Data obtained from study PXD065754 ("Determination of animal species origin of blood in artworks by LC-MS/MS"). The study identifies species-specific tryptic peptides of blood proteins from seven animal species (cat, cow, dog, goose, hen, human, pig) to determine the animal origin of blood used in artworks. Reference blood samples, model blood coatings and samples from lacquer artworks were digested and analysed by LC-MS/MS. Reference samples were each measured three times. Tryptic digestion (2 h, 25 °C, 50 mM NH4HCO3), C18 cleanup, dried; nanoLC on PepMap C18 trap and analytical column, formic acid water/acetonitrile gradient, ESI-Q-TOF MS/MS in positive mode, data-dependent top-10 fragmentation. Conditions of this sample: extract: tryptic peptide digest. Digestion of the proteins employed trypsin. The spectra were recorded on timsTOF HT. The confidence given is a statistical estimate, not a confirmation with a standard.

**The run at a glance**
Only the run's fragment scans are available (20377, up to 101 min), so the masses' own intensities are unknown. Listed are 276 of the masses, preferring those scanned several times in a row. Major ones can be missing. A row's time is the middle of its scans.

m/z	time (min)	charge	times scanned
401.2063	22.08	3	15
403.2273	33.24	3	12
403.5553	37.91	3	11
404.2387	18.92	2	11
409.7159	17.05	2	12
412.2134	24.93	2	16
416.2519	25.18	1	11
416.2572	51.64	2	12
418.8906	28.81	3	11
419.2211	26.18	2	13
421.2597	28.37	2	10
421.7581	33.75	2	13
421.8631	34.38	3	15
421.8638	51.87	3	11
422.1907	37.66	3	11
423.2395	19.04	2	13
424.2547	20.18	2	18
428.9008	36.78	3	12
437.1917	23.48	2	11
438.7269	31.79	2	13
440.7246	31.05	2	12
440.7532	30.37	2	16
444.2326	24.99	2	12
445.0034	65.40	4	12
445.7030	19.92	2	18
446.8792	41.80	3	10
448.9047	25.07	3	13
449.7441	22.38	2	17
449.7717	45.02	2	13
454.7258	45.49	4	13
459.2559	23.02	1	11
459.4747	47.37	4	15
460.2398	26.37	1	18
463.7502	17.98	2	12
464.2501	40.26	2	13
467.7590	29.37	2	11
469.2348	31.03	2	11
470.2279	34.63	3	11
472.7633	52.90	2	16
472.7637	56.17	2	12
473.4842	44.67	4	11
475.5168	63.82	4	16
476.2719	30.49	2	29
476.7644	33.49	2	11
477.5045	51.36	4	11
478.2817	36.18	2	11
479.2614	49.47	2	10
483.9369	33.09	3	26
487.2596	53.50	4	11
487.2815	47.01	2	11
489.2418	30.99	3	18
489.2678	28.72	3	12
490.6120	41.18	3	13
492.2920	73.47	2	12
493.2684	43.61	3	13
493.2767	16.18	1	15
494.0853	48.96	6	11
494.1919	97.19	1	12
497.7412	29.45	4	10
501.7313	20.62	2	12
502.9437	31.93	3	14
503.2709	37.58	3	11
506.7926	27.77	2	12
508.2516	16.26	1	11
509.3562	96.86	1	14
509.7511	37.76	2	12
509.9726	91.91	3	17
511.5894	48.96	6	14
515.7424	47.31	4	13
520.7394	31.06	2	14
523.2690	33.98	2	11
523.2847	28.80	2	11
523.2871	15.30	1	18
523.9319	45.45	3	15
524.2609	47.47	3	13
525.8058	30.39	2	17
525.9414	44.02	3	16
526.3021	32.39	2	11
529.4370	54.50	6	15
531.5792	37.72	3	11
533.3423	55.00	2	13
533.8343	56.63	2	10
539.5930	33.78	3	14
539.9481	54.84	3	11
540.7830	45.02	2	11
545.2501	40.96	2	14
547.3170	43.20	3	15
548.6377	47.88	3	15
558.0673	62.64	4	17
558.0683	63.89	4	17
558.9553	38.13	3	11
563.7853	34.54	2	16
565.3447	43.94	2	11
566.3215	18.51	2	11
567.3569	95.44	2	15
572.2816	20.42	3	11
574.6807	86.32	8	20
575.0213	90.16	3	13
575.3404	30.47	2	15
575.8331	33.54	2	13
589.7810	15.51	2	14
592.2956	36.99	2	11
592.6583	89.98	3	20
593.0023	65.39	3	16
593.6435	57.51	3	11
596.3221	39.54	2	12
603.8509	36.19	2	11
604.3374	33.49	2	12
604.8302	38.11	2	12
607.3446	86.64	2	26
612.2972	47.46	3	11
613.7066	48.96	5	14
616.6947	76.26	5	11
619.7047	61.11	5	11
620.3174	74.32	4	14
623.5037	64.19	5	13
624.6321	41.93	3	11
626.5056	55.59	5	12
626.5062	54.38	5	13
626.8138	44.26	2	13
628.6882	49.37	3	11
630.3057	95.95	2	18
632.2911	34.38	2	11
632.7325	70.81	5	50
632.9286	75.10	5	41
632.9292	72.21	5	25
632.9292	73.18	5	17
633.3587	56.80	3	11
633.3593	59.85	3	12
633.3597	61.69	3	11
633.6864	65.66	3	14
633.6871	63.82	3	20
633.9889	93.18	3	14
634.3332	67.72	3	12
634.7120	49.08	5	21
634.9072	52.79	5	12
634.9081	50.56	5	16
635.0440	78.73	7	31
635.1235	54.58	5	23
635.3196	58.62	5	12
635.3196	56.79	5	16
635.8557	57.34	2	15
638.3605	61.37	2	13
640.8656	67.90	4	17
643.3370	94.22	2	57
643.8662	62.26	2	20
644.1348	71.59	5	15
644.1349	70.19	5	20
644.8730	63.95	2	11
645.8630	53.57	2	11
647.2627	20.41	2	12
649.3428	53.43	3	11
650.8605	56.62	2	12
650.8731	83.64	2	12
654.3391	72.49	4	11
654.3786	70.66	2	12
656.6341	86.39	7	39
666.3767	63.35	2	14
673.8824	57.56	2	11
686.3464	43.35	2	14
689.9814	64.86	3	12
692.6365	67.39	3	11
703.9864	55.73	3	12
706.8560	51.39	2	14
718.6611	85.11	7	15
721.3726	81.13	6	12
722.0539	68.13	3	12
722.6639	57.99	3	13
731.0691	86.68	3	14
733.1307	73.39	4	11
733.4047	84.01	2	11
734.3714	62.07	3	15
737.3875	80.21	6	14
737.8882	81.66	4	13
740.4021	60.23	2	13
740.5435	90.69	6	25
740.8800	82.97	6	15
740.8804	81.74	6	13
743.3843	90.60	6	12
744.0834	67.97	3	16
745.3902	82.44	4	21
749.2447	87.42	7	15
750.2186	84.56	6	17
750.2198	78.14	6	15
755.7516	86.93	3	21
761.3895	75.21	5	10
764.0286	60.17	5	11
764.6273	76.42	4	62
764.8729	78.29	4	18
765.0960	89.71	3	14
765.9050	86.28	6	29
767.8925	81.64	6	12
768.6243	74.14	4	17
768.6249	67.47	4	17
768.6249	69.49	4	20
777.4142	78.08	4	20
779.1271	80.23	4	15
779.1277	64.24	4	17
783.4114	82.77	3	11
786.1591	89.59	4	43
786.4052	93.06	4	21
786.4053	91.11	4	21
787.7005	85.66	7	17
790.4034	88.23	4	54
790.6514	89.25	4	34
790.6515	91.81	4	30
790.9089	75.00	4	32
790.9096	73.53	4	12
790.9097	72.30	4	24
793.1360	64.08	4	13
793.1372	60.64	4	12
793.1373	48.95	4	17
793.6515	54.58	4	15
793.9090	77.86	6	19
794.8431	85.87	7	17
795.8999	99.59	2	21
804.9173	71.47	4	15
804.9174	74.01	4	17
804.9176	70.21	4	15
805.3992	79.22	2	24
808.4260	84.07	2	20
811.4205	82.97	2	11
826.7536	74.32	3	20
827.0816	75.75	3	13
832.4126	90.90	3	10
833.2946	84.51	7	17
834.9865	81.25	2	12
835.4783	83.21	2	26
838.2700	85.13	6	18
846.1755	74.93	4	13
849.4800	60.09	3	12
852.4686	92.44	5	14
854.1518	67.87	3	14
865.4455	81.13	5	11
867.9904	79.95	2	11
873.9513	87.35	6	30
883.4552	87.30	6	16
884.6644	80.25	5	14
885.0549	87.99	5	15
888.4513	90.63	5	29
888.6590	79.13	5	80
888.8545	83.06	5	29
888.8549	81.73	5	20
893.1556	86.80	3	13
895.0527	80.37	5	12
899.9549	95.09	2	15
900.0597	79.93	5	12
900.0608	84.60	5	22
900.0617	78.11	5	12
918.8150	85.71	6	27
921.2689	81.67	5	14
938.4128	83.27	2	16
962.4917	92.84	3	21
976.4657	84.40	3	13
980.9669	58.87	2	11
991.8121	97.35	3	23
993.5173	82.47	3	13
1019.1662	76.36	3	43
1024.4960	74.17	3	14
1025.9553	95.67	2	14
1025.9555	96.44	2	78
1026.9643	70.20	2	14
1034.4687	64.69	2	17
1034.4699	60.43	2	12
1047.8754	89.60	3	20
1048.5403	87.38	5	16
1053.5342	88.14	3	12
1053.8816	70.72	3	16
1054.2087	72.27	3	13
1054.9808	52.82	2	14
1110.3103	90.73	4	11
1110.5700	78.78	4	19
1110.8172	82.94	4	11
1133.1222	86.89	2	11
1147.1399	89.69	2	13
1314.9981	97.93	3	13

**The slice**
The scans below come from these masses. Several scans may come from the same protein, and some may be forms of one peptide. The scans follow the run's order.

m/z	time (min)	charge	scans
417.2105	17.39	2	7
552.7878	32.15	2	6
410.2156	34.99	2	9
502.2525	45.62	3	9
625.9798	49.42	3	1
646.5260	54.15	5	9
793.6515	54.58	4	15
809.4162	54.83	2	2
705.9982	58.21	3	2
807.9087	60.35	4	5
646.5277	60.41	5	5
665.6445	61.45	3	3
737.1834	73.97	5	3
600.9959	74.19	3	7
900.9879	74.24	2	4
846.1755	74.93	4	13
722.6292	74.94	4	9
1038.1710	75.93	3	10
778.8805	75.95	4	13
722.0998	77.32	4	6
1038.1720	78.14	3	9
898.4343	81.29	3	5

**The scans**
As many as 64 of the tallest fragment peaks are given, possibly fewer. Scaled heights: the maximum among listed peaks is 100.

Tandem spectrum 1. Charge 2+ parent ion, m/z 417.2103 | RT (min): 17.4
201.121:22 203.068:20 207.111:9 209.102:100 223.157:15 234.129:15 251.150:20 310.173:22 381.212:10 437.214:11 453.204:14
Matched peaks: y2 +YK 310.173; y3 +A 381.212; b2 +SD 203.068; b4 +LH 453.204; int(DLHA) 437.214
Interpretation: SDLHAYK, probability 0.95
From: Hemoglobin subunit alpha (HBA, P07405) (or a close relative)

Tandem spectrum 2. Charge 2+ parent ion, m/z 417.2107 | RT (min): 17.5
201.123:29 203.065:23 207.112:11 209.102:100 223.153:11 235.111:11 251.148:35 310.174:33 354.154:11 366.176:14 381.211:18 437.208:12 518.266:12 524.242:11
Same precursor as scan 1 and at about the same time. The peaks in common include that scan's b2, y2 and y3.
Matched peaks: y2 +YK 310.174; y3 +A 381.211; y4 +H 518.266; b2 +SD 203.065; b5 +LHA 524.242; int(DLH) 366.176
Interpretation: SDLHAYK, probability 0.98
From: Hemoglobin subunit alpha (HBA, P07405) (or a close relative)

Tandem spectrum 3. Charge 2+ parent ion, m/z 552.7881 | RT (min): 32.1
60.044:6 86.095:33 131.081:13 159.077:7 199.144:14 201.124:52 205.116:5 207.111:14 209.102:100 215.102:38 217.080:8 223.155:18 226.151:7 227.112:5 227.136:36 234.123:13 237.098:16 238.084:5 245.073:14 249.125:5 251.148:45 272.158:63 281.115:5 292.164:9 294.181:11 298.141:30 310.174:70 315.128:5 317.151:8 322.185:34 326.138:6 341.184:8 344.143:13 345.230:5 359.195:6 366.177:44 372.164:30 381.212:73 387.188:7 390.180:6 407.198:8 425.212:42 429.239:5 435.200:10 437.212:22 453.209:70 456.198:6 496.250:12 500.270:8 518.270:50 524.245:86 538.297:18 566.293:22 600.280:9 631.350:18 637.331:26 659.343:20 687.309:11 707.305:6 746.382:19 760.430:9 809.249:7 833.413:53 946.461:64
Compared with scan 2, this peptide measures about 271.15 Da heavier. Recurring here: that scan's y2, y3 and y4.
Matched peaks: y2 +YK 310.174; y3 +A 381.212; y4 +H 518.270; y5 +L 631.350; y6 +D 746.382; y7 +S 833.413; b2 +SA 159.077; b3 +L 272.158; b4 +S 359.195; y2-H2O 292.164; y9-H2O++ 500.270; b4-H2O 341.184; a1 60.044; a2 131.081; int(LHA) 322.185; int(DLH) 366.177; int(HAY) 372.164; int(ALSD) 387.188; int(DLHA) 437.212; int(SDLH) 453.209; imm(L/I) 86.095
Interpretation: SALSDLHAYK, probability 0.99
From: Hemoglobin subunit alpha (HBA, P07405) (or a close relative)

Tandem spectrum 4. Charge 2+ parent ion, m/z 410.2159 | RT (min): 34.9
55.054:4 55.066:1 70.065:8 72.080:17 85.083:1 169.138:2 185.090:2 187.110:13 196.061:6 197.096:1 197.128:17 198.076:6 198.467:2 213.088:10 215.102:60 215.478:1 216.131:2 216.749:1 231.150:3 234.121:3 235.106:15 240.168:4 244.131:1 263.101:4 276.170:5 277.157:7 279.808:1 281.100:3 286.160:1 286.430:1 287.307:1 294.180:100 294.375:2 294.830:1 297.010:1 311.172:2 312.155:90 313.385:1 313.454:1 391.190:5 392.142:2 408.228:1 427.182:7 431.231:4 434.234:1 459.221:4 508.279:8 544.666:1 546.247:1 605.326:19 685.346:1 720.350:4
Matched peaks: y2 +FK 294.180; y4 +VN(+0.98) 508.279; y5 +P 605.326; y6 +D 720.350; b2 +VD 215.102; b3 +P 312.155; y2-H2O 276.170; y2-NH3 277.157; a2 187.110; int(DP-CO) 185.090; int(PV) 197.128; int(DP) 213.088; int(N(+0.98)F-CO) 235.106; int(N(+0.98)F) 263.101; int(DPVN(+0.98)) 427.182; int(PVN(+0.98)F) 459.221; imm(P) 70.065; imm(V) 72.080
Interpretation: VDPVN(+0.98)FK, probability 0.80; or something unlisted, probability 0.20
From: Hemoglobin subunit alpha (HBA, P07405) (or a close relative), if the peptide is right

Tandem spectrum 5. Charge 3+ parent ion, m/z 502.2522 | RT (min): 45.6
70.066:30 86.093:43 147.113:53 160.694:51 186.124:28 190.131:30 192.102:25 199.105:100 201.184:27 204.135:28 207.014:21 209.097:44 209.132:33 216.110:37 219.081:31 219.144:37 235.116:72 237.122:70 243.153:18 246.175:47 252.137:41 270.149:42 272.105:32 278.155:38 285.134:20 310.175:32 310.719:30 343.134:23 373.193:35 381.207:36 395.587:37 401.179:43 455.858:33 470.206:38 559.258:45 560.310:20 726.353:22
Compared with scan 3, this peptide measures about 400.17 Da heavier. Recurring here: that scan's y2 and y3. Moved by the same mass: that scan's b2 to 559.258 (b6 here).
Matched peaks: y1 +K 147.113; y2 +Y 310.175; y3 +A 381.207; b2 +PT 199.105; b3 +A 270.149; b4 +M 401.179; b6 +SA 559.258; b3-H2O 252.137; b5-H2O 470.206; imm(P) 70.066
Interpretation: PTAMSALSDLHAYK, probability 0.99
From: Hemoglobin subunit alpha (HBA, P07405) (or a close relative)

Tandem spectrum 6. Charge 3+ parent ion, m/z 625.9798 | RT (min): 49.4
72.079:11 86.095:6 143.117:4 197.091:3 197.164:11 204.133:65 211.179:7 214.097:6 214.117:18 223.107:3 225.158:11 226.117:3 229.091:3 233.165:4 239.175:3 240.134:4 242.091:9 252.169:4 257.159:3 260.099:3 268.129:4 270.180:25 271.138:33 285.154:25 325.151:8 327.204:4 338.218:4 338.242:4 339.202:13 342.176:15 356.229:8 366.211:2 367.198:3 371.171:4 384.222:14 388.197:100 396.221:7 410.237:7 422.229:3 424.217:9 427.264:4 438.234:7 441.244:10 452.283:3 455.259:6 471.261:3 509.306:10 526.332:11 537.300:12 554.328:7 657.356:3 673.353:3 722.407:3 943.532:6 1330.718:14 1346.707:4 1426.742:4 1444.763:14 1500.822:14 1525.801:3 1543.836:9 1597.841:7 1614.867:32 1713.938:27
Matched peaks: a2 233.165; imm(V) 72.079; imm(L/I) 86.095
Interpretation: FLSHC(+57.02)LLVTLAC(+57.02)HHPA, probability 0.60; or something unlisted, probability 0.40
From: Hemoglobin subunit alpha (HBA, P07405) (or a close relative), if the peptide is right

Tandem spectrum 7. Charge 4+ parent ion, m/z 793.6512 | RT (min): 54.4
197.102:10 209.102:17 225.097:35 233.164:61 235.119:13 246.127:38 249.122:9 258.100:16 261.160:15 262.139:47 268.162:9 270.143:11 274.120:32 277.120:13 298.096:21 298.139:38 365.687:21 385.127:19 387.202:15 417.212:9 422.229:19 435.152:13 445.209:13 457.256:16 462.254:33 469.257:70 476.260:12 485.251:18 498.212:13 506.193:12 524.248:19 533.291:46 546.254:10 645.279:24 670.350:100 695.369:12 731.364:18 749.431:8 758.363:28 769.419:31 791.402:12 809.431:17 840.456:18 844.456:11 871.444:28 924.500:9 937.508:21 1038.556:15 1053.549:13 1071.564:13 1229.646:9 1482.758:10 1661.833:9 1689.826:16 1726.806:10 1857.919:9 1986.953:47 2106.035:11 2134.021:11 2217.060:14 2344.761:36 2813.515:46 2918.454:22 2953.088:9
Matched peaks: y2 +DK 262.139; y4 +SL 462.254; y5 +A 533.291; y6 +H 670.350; y7 +V 769.419; y8 +A 840.456; y9 +P 937.508; y9++ 469.257; y10 +T 1038.556; y14 1482.758; b2 +FL 261.160; b4 +SH 485.251; b5 +C(+57.02) 645.279; b6 +L 758.363; b7 +L 871.444; b9 +VT 1071.564; b14 1689.826; b16 +PA 1857.919; b17 +E 1986.953; b18 +F 2134.021; b9-H2O 1053.549; b19-H2O 2217.060; a2 233.164; a4 457.256; a14 1661.833; a18 2106.035; int(SH-CO) 197.102; int(HA) 209.102; int(SH) 225.097; int(HP) 235.119; int(C(+57.02)L-CO) 246.127; int(FT) 249.122; int(PAV) 268.162; int(TPA) 270.143; int(C(+57.02)L) 274.120; int(EF) 277.120; int(HC(+57.02)) 298.096; int(PAE) 298.139; int(SHC(+57.02)) 385.127; int(C(+57.02)LL) 387.202; int(FTPA) 417.212; int(C(+57.02)HH) 435.152; int(PAEF) 445.209; int(PAVHA) 476.260; int(LSHC(+57.02)) 498.212; int(AC(+57.02)HH) 506.193; int(PAEFT) 546.254
Interpretation: FLSHC(+57.02)LLVTLAC(+57.02)HHPAEFTPAVHASLDK, probability 0.99
From: Hemoglobin subunit alpha (HBA, P07405) (or a close relative)

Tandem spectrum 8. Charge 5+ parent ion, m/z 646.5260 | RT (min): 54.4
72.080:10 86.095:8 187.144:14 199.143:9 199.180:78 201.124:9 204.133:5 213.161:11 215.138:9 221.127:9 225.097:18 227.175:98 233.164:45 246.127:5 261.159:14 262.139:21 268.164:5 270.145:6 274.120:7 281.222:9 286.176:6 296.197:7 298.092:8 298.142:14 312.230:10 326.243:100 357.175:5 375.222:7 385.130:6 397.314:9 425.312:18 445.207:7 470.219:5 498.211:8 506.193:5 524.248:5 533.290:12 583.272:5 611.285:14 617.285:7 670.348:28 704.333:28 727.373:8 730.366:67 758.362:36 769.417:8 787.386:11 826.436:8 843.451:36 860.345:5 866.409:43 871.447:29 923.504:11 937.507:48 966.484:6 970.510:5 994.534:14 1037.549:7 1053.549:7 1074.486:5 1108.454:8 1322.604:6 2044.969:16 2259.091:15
Matched peaks: y2 +DK 262.139; y3 +L 375.222; y5 +AS 533.290; y6 +H 670.348; y7 +V 769.417; y9 +PA 937.507; y18 2044.969; y20 +TL 2259.091; b2 +FL 261.159; b6 758.362; b7 +L 871.447; b8 +V 970.510; b9-H2O 1053.549; a2 233.164; a6 730.366; a7 843.451; int(PAV) 268.164; int(TPA) 270.145; int(TLA) 286.176; int(LLV) 326.243; int(SHC(+57.02)) 385.130; int(PAEF) 445.207; int(LSHC(+57.02)) 498.211; imm(V) 72.080; imm(L/I) 86.095
Interpretation: FLSHC(+57.02)LLVTLAC(+57.02)HH(+57.02)PAEFTPAVHASLDK, probability 0.15; or FLSHC(+57.02)LLVTLAC(+57.02)H(+57.02)HPAEFTPAVHASLDK, probability 0.15; or FLSHC(+57.02)LLVTLAC(+57.02)HHPAE(+57.02)FTPAVHASLDK, probability 0.05; or something unlisted, probability 0.65
Positional isomers that this scan does not fully resolve.
From: Hemoglobin subunit alpha (HBA, P07405) (or a close relative), if the peptide is right

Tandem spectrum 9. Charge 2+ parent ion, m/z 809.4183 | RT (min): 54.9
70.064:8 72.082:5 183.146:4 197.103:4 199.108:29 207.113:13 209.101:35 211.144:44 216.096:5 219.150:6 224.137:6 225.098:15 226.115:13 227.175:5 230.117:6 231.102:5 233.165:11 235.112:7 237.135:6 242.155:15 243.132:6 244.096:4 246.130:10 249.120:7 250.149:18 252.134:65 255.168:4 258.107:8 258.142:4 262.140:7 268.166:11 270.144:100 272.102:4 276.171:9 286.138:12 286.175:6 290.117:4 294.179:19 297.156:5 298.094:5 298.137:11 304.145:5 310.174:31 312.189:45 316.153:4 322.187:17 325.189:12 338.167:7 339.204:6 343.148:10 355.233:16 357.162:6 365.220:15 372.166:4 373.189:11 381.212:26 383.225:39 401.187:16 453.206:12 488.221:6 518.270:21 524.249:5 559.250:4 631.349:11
Relative to scan 5, this peptide measures about 113.09 Da heavier. Recurring here: that scan's y2 and y3. Moved by the same mass: scan 5's b2 to 312.189 (b3 here).
Matched peaks: y2 +YK 310.174; y3 +A 381.212; y4 +H 518.270; y5 +L 631.349; b2 +LP 211.144; b3 +T 312.189; b4 +A 383.225; b3-H2O 294.179; b4-H2O 365.220; a2 183.146; a4 355.233; int(PTA-H2O) 252.134; int(PTA) 270.144; int(AMS) 290.117; int(LHA) 322.187; int(HAY) 372.166; int(SDLH) 453.206; int(PTAMSA) 559.250; imm(P) 70.064
Interpretation: LPTAMSALSDLHAYK, probability 0.99
From: Hemoglobin subunit alpha (HBA, P07405) (or a close relative)

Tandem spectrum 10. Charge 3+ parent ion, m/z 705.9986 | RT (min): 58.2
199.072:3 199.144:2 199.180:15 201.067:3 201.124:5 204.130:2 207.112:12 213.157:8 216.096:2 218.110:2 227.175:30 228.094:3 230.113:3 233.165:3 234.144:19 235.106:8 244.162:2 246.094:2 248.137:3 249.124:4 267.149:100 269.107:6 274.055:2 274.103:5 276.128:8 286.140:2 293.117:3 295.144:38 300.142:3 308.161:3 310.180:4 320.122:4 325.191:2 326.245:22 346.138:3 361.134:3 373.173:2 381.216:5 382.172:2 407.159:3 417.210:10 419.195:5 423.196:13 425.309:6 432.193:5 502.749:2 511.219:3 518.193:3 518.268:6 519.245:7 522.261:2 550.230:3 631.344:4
Relative to scan 9, this peptide measures about 498.15 Da heavier. Shared peaks include that scan's y2, y3, y4 and y5.
Matched peaks: y2 +YK 310.180; y3 +A 381.216; y4 +H 518.268; y5 +L 631.344; y7++ +SD 417.210; b2 +HM 269.107; b10++ 550.230; b8-H2O++ 432.193
Interpretation: HMDDLPTAMSALSDLHAYK, probability 0.65; or something unlisted, probability 0.35
From: Hemoglobin subunit alpha (HBA, P07405) (or a close relative), if the peptide is right

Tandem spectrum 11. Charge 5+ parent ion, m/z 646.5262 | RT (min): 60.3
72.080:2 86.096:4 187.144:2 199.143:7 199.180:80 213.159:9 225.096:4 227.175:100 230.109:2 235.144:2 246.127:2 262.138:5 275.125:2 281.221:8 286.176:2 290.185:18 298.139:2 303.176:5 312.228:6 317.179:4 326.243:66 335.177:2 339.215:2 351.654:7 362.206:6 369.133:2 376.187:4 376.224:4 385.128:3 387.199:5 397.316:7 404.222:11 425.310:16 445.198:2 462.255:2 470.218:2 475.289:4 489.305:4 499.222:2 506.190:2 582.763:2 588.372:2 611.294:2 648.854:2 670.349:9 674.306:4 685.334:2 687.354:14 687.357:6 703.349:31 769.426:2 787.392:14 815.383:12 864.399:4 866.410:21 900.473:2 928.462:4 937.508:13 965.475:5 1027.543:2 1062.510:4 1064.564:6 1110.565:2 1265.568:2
Matched peaks: y2 +DK 262.138; y4 +SL 462.255; y6 +HA 670.349; y7 +V 769.426; y9 +PA 937.508; b5++ 351.654; b6 +L 815.383; b7 +L 928.462; b8 +V 1027.543; b3-H2O 387.199; b9-H2O 1110.565; a2 290.185; a6 787.392; a7 900.473; imm(V) 72.080; imm(L/I) 86.096
Interpretation: (+57.02)-FLSHC(+57.02)LLVTLAC(+57.02)HHPAEFTPAVHASLDK, probability 0.35; or something unlisted, probability 0.65
From: Hemoglobin subunit alpha (HBA, P07405) (or a close relative), if the peptide is right

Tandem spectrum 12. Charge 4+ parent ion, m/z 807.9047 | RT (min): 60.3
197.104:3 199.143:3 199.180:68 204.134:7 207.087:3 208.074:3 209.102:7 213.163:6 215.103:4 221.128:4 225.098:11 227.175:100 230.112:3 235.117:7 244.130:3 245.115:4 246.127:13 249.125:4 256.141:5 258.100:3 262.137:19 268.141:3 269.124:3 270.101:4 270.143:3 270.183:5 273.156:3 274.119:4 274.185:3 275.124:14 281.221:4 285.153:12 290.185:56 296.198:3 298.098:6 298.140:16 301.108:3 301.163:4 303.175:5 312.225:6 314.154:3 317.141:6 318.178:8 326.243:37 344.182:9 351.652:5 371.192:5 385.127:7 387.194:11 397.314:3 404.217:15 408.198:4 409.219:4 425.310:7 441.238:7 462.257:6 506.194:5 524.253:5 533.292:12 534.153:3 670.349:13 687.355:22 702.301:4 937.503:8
Matched peaks: y2 +DK 262.137; y4 +SL 462.257; y5 +A 533.292; y6 +H 670.349; y9 +PAV 937.503; b2 +(+57.02)-FL 318.178; b5 +SHC(+57.02) 702.301; b5++ 351.652; b6++ +L 408.198; y2-H2O 244.130; y2-NH3 245.115; b4-H2O 524.253; a2 290.185; int(TPA) 270.143; int(PAE) 298.140; int(LLV) 326.243; int(SHC(+57.02)) 385.127; int(HASL) 409.219; int(AC(+57.02)HH) 506.194
Interpretation: (+57.02)-FLSHC(+57.02)LLVTLAC(+57.02)HHPAEFTPAVHASLDK, probability 0.40; or something unlisted, probability 0.60
From: Hemoglobin subunit alpha (HBA, P07405) (or a close relative), if the peptide is right

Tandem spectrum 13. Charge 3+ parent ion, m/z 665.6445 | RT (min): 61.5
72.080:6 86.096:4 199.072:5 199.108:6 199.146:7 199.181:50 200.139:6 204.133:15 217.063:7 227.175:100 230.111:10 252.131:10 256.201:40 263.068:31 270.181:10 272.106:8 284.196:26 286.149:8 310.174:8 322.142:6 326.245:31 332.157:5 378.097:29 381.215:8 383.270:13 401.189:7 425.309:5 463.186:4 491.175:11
Matched peaks: y2 +YK 310.174; y3 +A 381.215; b2 +M(+15.99)D 263.068; b3 +D 378.097; b4 +L 491.175; b2-CH4SO 199.072; a4 463.186; imm(L/I) 86.096
Interpretation: M(+15.99)DDLPTAMSALSDLHAYK, probability 0.70; or something unlisted, probability 0.30
From: Hemoglobin subunit alpha (HBA, P07405) (or a close relative), if the peptide is right

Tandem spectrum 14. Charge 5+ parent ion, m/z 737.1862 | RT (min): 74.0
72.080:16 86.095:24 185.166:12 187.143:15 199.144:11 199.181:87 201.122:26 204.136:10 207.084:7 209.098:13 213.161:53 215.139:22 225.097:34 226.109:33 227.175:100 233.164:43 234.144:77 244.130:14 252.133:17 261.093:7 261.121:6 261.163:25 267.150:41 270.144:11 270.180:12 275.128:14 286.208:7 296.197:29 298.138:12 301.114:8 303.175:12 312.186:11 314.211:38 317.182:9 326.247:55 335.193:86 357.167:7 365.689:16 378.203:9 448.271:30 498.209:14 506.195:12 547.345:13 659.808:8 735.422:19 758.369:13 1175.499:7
Matched peaks: y2 +SK 234.144; y3 +T 335.193; y4 +L 448.271; y5 +V 547.345; y7 +ST 735.422; b2 +LV 213.161; b3 +T 314.211; y3-H2O 317.182; b3-H2O 296.197; a2 185.166; a3 286.208; int(TPA-H2O) 252.133; int(TPA) 270.144; int(PAE) 298.138; int(AC(+57.02)HH) 506.195; imm(V) 72.080; imm(L/I) 86.095
Interpretation: LVTLAC(+57.02)HHPAEFTPAVHASLDKFFSAVSTVLTSK, probability 0.60; or something unlisted, probability 0.40
From: Hemoglobin subunit alpha (HBA, P07405) (or a close relative), if the peptide is right

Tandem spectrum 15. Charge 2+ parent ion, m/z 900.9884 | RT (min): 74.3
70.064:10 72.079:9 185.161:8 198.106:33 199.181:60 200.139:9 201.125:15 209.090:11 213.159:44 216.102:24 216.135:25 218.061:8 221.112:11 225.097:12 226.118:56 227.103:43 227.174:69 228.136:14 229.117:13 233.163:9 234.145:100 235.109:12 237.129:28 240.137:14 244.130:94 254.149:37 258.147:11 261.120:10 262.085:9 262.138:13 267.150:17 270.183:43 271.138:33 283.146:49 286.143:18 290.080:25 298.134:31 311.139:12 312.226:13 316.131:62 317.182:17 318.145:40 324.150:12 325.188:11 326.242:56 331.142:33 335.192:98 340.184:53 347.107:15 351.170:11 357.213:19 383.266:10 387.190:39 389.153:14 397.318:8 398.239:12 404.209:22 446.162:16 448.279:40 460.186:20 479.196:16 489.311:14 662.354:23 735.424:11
Matched peaks: y2 +SK 234.145; y3 +T 335.192; y4 +L 448.279; y7 +STV 735.424; b4 387.190; b6 +KF 662.354; y2-H2O 216.135; y3-H2O 317.182; b3-H2O 254.149; int(SAV-H2O) 240.137; int(SAV) 258.147; int(LDK) 357.213; imm(V) 72.079
Interpretation: ASLDKFFSAVSTVLTSK, probability 0.75; or something unlisted, probability 0.25
From: Hemoglobin subunit alpha (HBA, P07405) (or a close relative), if the peptide is right

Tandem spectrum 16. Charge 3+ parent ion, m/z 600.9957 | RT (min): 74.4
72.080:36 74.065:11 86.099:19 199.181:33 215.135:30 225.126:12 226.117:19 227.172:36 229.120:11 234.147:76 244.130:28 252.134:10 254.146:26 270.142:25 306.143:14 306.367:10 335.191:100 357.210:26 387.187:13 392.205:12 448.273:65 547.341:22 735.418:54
Matched peaks: y2 +SK 234.147; y3 +T 335.191; y4 +L 448.273; y5 +V 547.341; y7 +ST 735.418; b4 387.187; b3-H2O 254.146; int(FSA) 306.143; int(LDK) 357.210; imm(V) 72.080
Interpretation: ASLDKFFSAVSTVLTSK, probability 0.90
From: Hemoglobin subunit alpha (HBA, P07405) (or a close relative)

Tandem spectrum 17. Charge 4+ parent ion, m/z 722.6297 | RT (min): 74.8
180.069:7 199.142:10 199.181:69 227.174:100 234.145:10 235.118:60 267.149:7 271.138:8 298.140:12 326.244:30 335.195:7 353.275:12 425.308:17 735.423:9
Compared with scan 16, the neutral mass is about 1086.52 Da heavier. Recurring here: that scan's y2, y3 and y7.
Matched peaks: y2 +SK 234.145; y3 +T 335.195; y7 735.423; b2 +HP 235.118; int(PAE) 298.140
Interpretation: HPAEFTPAVHASLDKFFSAVSTVLTSK, probability 0.60; or something unlisted, probability 0.40
From: Hemoglobin subunit alpha (HBA, P07405) (or a close relative), if the peptide is right

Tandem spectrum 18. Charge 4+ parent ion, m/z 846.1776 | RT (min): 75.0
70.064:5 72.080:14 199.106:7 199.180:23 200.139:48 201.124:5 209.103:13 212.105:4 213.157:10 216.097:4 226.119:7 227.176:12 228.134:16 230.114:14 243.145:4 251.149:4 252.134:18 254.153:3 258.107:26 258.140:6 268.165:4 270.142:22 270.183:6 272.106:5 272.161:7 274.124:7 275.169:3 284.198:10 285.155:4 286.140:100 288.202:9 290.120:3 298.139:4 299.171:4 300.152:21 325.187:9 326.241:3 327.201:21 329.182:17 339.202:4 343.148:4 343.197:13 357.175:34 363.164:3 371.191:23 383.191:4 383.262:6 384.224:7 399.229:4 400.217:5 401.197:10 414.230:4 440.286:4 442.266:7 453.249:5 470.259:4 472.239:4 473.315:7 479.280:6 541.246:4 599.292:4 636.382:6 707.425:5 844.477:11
Matched peaks: y2 +LR 288.202; y3 +K(+57.02) 473.315; y4 +Y 636.382; y5 +A 707.425; y6 +H 844.477; y7++ +L 479.280; b3 +VAD 286.140; b4 +A 357.175; b5 +L 470.259; y6-NH3++ 414.230; a3 258.140; a4 329.182; a5 442.266; int(PTA-H2O) 252.134; int(ADA) 258.107; int(PTA) 270.142; int(SAL) 272.161; int(QAV) 299.171; int(DAL) 300.152; int(LTQ-H2O) 325.187; int(LTQ) 343.197; int(ADAL) 371.191; int(TQAV) 400.217; imm(P) 70.064; imm(V) 72.080
Interpretation: VADALTQAVAHMDDLPTAMSALSDLHAYK(+57.02)LR, probability 0.40; or something unlisted, probability 0.60
From: Hemoglobin subunit alpha (HBA, P07405) (or a close relative), if the peptide is right

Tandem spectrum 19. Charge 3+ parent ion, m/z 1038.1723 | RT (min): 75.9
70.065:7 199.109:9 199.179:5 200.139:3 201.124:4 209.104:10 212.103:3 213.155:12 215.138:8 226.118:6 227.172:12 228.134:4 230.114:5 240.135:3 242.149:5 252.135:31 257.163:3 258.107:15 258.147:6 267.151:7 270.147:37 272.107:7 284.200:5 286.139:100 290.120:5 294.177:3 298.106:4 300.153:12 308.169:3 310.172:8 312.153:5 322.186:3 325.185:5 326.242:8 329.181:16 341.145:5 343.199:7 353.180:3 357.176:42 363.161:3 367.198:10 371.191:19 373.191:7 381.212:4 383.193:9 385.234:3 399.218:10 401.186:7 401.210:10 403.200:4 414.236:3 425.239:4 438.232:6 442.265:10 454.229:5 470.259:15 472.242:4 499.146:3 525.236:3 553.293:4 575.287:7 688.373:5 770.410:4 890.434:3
Matched peaks: y2 +YK 310.172; y3 +A 381.212; y4 +H(+57.02) 575.287; y5 +L 688.373; y7 +SD 890.434; b3 +VAD 286.139; b4 +A 357.176; b5 +L 470.259; b8 +TQA 770.410; b6-H2O 553.293; a3 258.147; a4 329.181; a5 442.265; int(AVA) 242.149; int(ADA) 258.107; int(DAL) 300.153; int(VAH) 308.169; int(LTQ-H2O) 325.185; int(LTQ) 343.199; int(ADAL) 371.191; int(PTAM) 401.186; int(MSAL) 403.200; int(ALTQ) 414.236; imm(P) 70.065
Interpretation: VADALTQAVAHMDDLPTAMSALSDLH(+57.02)AYK, probability 0.35; or something unlisted, probability 0.65
From: Hemoglobin subunit alpha (HBA, P07405) (or a close relative), if the peptide is right

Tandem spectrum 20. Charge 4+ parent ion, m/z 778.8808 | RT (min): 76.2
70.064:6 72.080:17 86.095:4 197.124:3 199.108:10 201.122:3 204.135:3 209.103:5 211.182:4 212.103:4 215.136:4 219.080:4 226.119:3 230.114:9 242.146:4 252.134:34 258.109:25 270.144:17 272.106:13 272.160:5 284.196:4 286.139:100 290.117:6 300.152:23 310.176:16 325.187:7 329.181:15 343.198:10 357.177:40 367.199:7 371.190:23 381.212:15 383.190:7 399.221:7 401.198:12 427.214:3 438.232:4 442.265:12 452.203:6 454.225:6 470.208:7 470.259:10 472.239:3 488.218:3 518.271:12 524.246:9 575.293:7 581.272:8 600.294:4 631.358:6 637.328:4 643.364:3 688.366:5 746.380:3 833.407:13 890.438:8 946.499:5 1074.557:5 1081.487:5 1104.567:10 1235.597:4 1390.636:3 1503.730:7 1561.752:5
Matched peaks: no ion series assigned
Interpretation: none found

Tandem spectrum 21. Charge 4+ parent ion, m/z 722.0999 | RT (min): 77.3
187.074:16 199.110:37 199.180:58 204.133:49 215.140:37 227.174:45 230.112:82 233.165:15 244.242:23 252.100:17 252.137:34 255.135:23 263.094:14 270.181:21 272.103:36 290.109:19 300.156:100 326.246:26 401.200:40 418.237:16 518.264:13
Matched peaks: y4 518.264; b2 +DA 187.074; b3 +L 300.156; b4 +T 401.200
Interpretation: DALTQAVAHMDDLPTAMSALSDLHAYK, probability 0.40; or something unlisted, probability 0.60
From: Hemoglobin subunit alpha (HBA, P07405) (or a close relative), if the peptide is right

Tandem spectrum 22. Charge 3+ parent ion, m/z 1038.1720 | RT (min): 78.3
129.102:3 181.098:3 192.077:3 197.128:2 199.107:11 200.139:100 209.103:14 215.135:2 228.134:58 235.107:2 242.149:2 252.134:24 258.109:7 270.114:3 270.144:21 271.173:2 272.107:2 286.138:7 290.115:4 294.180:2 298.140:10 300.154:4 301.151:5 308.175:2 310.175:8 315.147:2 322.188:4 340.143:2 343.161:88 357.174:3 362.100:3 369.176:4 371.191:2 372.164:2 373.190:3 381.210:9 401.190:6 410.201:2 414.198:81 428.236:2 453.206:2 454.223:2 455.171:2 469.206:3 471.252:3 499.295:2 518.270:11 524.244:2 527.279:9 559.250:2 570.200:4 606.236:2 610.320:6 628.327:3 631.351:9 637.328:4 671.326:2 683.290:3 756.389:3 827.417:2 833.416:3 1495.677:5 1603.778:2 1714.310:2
Matched peaks: y2 +YK 310.175; y3 +A 381.210; y4 +H 518.270; y5 +L 631.351; y7 +SD 833.416; b2 +(+57.02)-VA 228.134; b3 +D 343.161; b4 +A 414.198; b5 +L 527.279; b6 +T 628.327; b7 +Q 756.389; b8 +A 827.417; b14 1495.677; b6-H2O 610.320; a1 129.102; a2 200.139; int(PT-H2O) 181.098; int(PT) 199.107; int(AH) 209.103; int(AY) 235.107; int(AVA) 242.149; int(PTA-H2O) 252.134; int(ADA) 258.109; int(PTA) 270.144; int(AMS-H2O) 272.107; int(AMS) 290.115; int(DAL) 300.154; int(TQA) 301.151; int(LHA) 322.188; int(AHM) 340.143; int(MDD) 362.100; int(ADAL) 371.191; int(HAY) 372.164; int(SDLH) 453.206; int(AHMD) 455.171; int(PTAMSA) 559.250
Interpretation: (+57.02)-VADALTQAVAHMDDLPTAMSALSDLHAYK, probability 0.35; or something unlisted, probability 0.65
From: Hemoglobin subunit alpha (HBA, P07405) (or a close relative), if the peptide is right

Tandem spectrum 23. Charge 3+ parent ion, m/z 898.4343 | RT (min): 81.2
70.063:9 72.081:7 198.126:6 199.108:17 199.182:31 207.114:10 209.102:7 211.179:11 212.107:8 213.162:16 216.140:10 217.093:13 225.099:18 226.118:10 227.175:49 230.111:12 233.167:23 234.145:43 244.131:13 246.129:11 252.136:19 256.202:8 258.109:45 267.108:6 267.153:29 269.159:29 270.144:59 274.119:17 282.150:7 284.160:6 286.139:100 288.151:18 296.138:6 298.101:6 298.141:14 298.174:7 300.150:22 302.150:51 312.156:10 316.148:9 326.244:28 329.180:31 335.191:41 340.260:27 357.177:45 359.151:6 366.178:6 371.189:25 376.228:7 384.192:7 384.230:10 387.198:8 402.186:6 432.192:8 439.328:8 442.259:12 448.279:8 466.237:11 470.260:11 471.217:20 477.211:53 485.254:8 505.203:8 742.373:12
Matched peaks: y2 +LH 269.159; y3 +D 384.192; y4 +S 471.217; y7 +SAL 742.373; b3 +VAD 286.139; b4 +A 357.177; b5 +L 470.260; y3-H2O 366.178; a4 329.180; int(PTA-H2O) 252.136; int(ADA) 258.109; int(PTA) 270.144; int(LSD-H2O) 298.141; int(LSD) 316.148; int(ADAL) 371.189; imm(P) 70.063; imm(V) 72.081
Interpretation: VADALTQAVAHMDDLPTAMSALSDLH, probability 0.75; or something unlisted, probability 0.25
From: Hemoglobin subunit alpha (HBA, P07405) (or a close relative), if the peptide is right

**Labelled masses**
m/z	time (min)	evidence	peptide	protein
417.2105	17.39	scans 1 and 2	SDLHAYK	HBA (or a close relative)
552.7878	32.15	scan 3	SALSDLHAYK	HBA (or a close relative)
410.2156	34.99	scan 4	VDPVN(+0.98)FK (uncertain)	HBA (or a close relative), if the peptide is right
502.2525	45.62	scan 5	PTAMSALSDLHAYK	HBA (or a close relative)
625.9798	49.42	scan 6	FLSHC(+57.02)LLVTLAC(+57.02)HHPA (uncertain)	HBA (or a close relative), if the peptide is right
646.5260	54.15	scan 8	FLSHC(+57.02)LLVTLAC(+57.02)HH(+57.02)PAEFTPAVHASLDK (only a guess)	HBA (or a close relative), if the peptide is right
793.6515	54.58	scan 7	FLSHC(+57.02)LLVTLAC(+57.02)HHPAEFTPAVHASLDK	HBA (or a close relative)
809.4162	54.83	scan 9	LPTAMSALSDLHAYK	HBA (or a close relative)
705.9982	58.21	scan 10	HMDDLPTAMSALSDLHAYK (uncertain)	HBA (or a close relative), if the peptide is right
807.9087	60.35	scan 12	(+57.02)-FLSHC(+57.02)LLVTLAC(+57.02)HHPAEFTPAVHASLDK (only a guess)	HBA (or a close relative), if the peptide is right
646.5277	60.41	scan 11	(+57.02)-FLSHC(+57.02)LLVTLAC(+57.02)HHPAEFTPAVHASLDK (only a guess)	HBA (or a close relative), if the peptide is right
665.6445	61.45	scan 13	M(+15.99)DDLPTAMSALSDLHAYK (uncertain)	HBA (or a close relative), if the peptide is right
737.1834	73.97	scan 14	LVTLAC(+57.02)HHPAEFTPAVHASLDKFFSAVSTVLTSK (uncertain)	HBA (or a close relative), if the peptide is right
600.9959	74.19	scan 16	ASLDKFFSAVSTVLTSK	HBA (or a close relative)
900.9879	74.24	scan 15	ASLDKFFSAVSTVLTSK (uncertain)	HBA (or a close relative), if the peptide is right
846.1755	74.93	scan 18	VADALTQAVAHMDDLPTAMSALSDLHAYK(+57.02)LR (only a guess)	HBA (or a close relative), if the peptide is right
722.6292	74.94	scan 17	HPAEFTPAVHASLDKFFSAVSTVLTSK (uncertain)	HBA (or a close relative), if the peptide is right
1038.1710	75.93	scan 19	VADALTQAVAHMDDLPTAMSALSDLH(+57.02)AYK (only a guess)	HBA (or a close relative), if the peptide is right
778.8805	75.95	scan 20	unlabelled	-
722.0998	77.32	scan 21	DALTQAVAHMDDLPTAMSALSDLHAYK (only a guess)	HBA (or a close relative), if the peptide is right
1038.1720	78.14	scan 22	(+57.02)-VADALTQAVAHMDDLPTAMSALSDLHAYK (only a guess)	HBA (or a close relative), if the peptide is right
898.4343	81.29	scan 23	VADALTQAVAHMDDLPTAMSALSDLH (uncertain)	HBA (or a close relative), if the peptide is right

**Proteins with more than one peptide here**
- Scans 1, 2, 3, 5, 7, 9 and 16: 6 peptides of Hemoglobin subunit alpha (HBA, P07405). These scans cover residues 76-90 and 100-139 of its 141 residues. Scans 4, 6, 8, 10, 11, 12, 13, 14, 15, 17, 18, 19, 21, 22 and 23 may belong here too.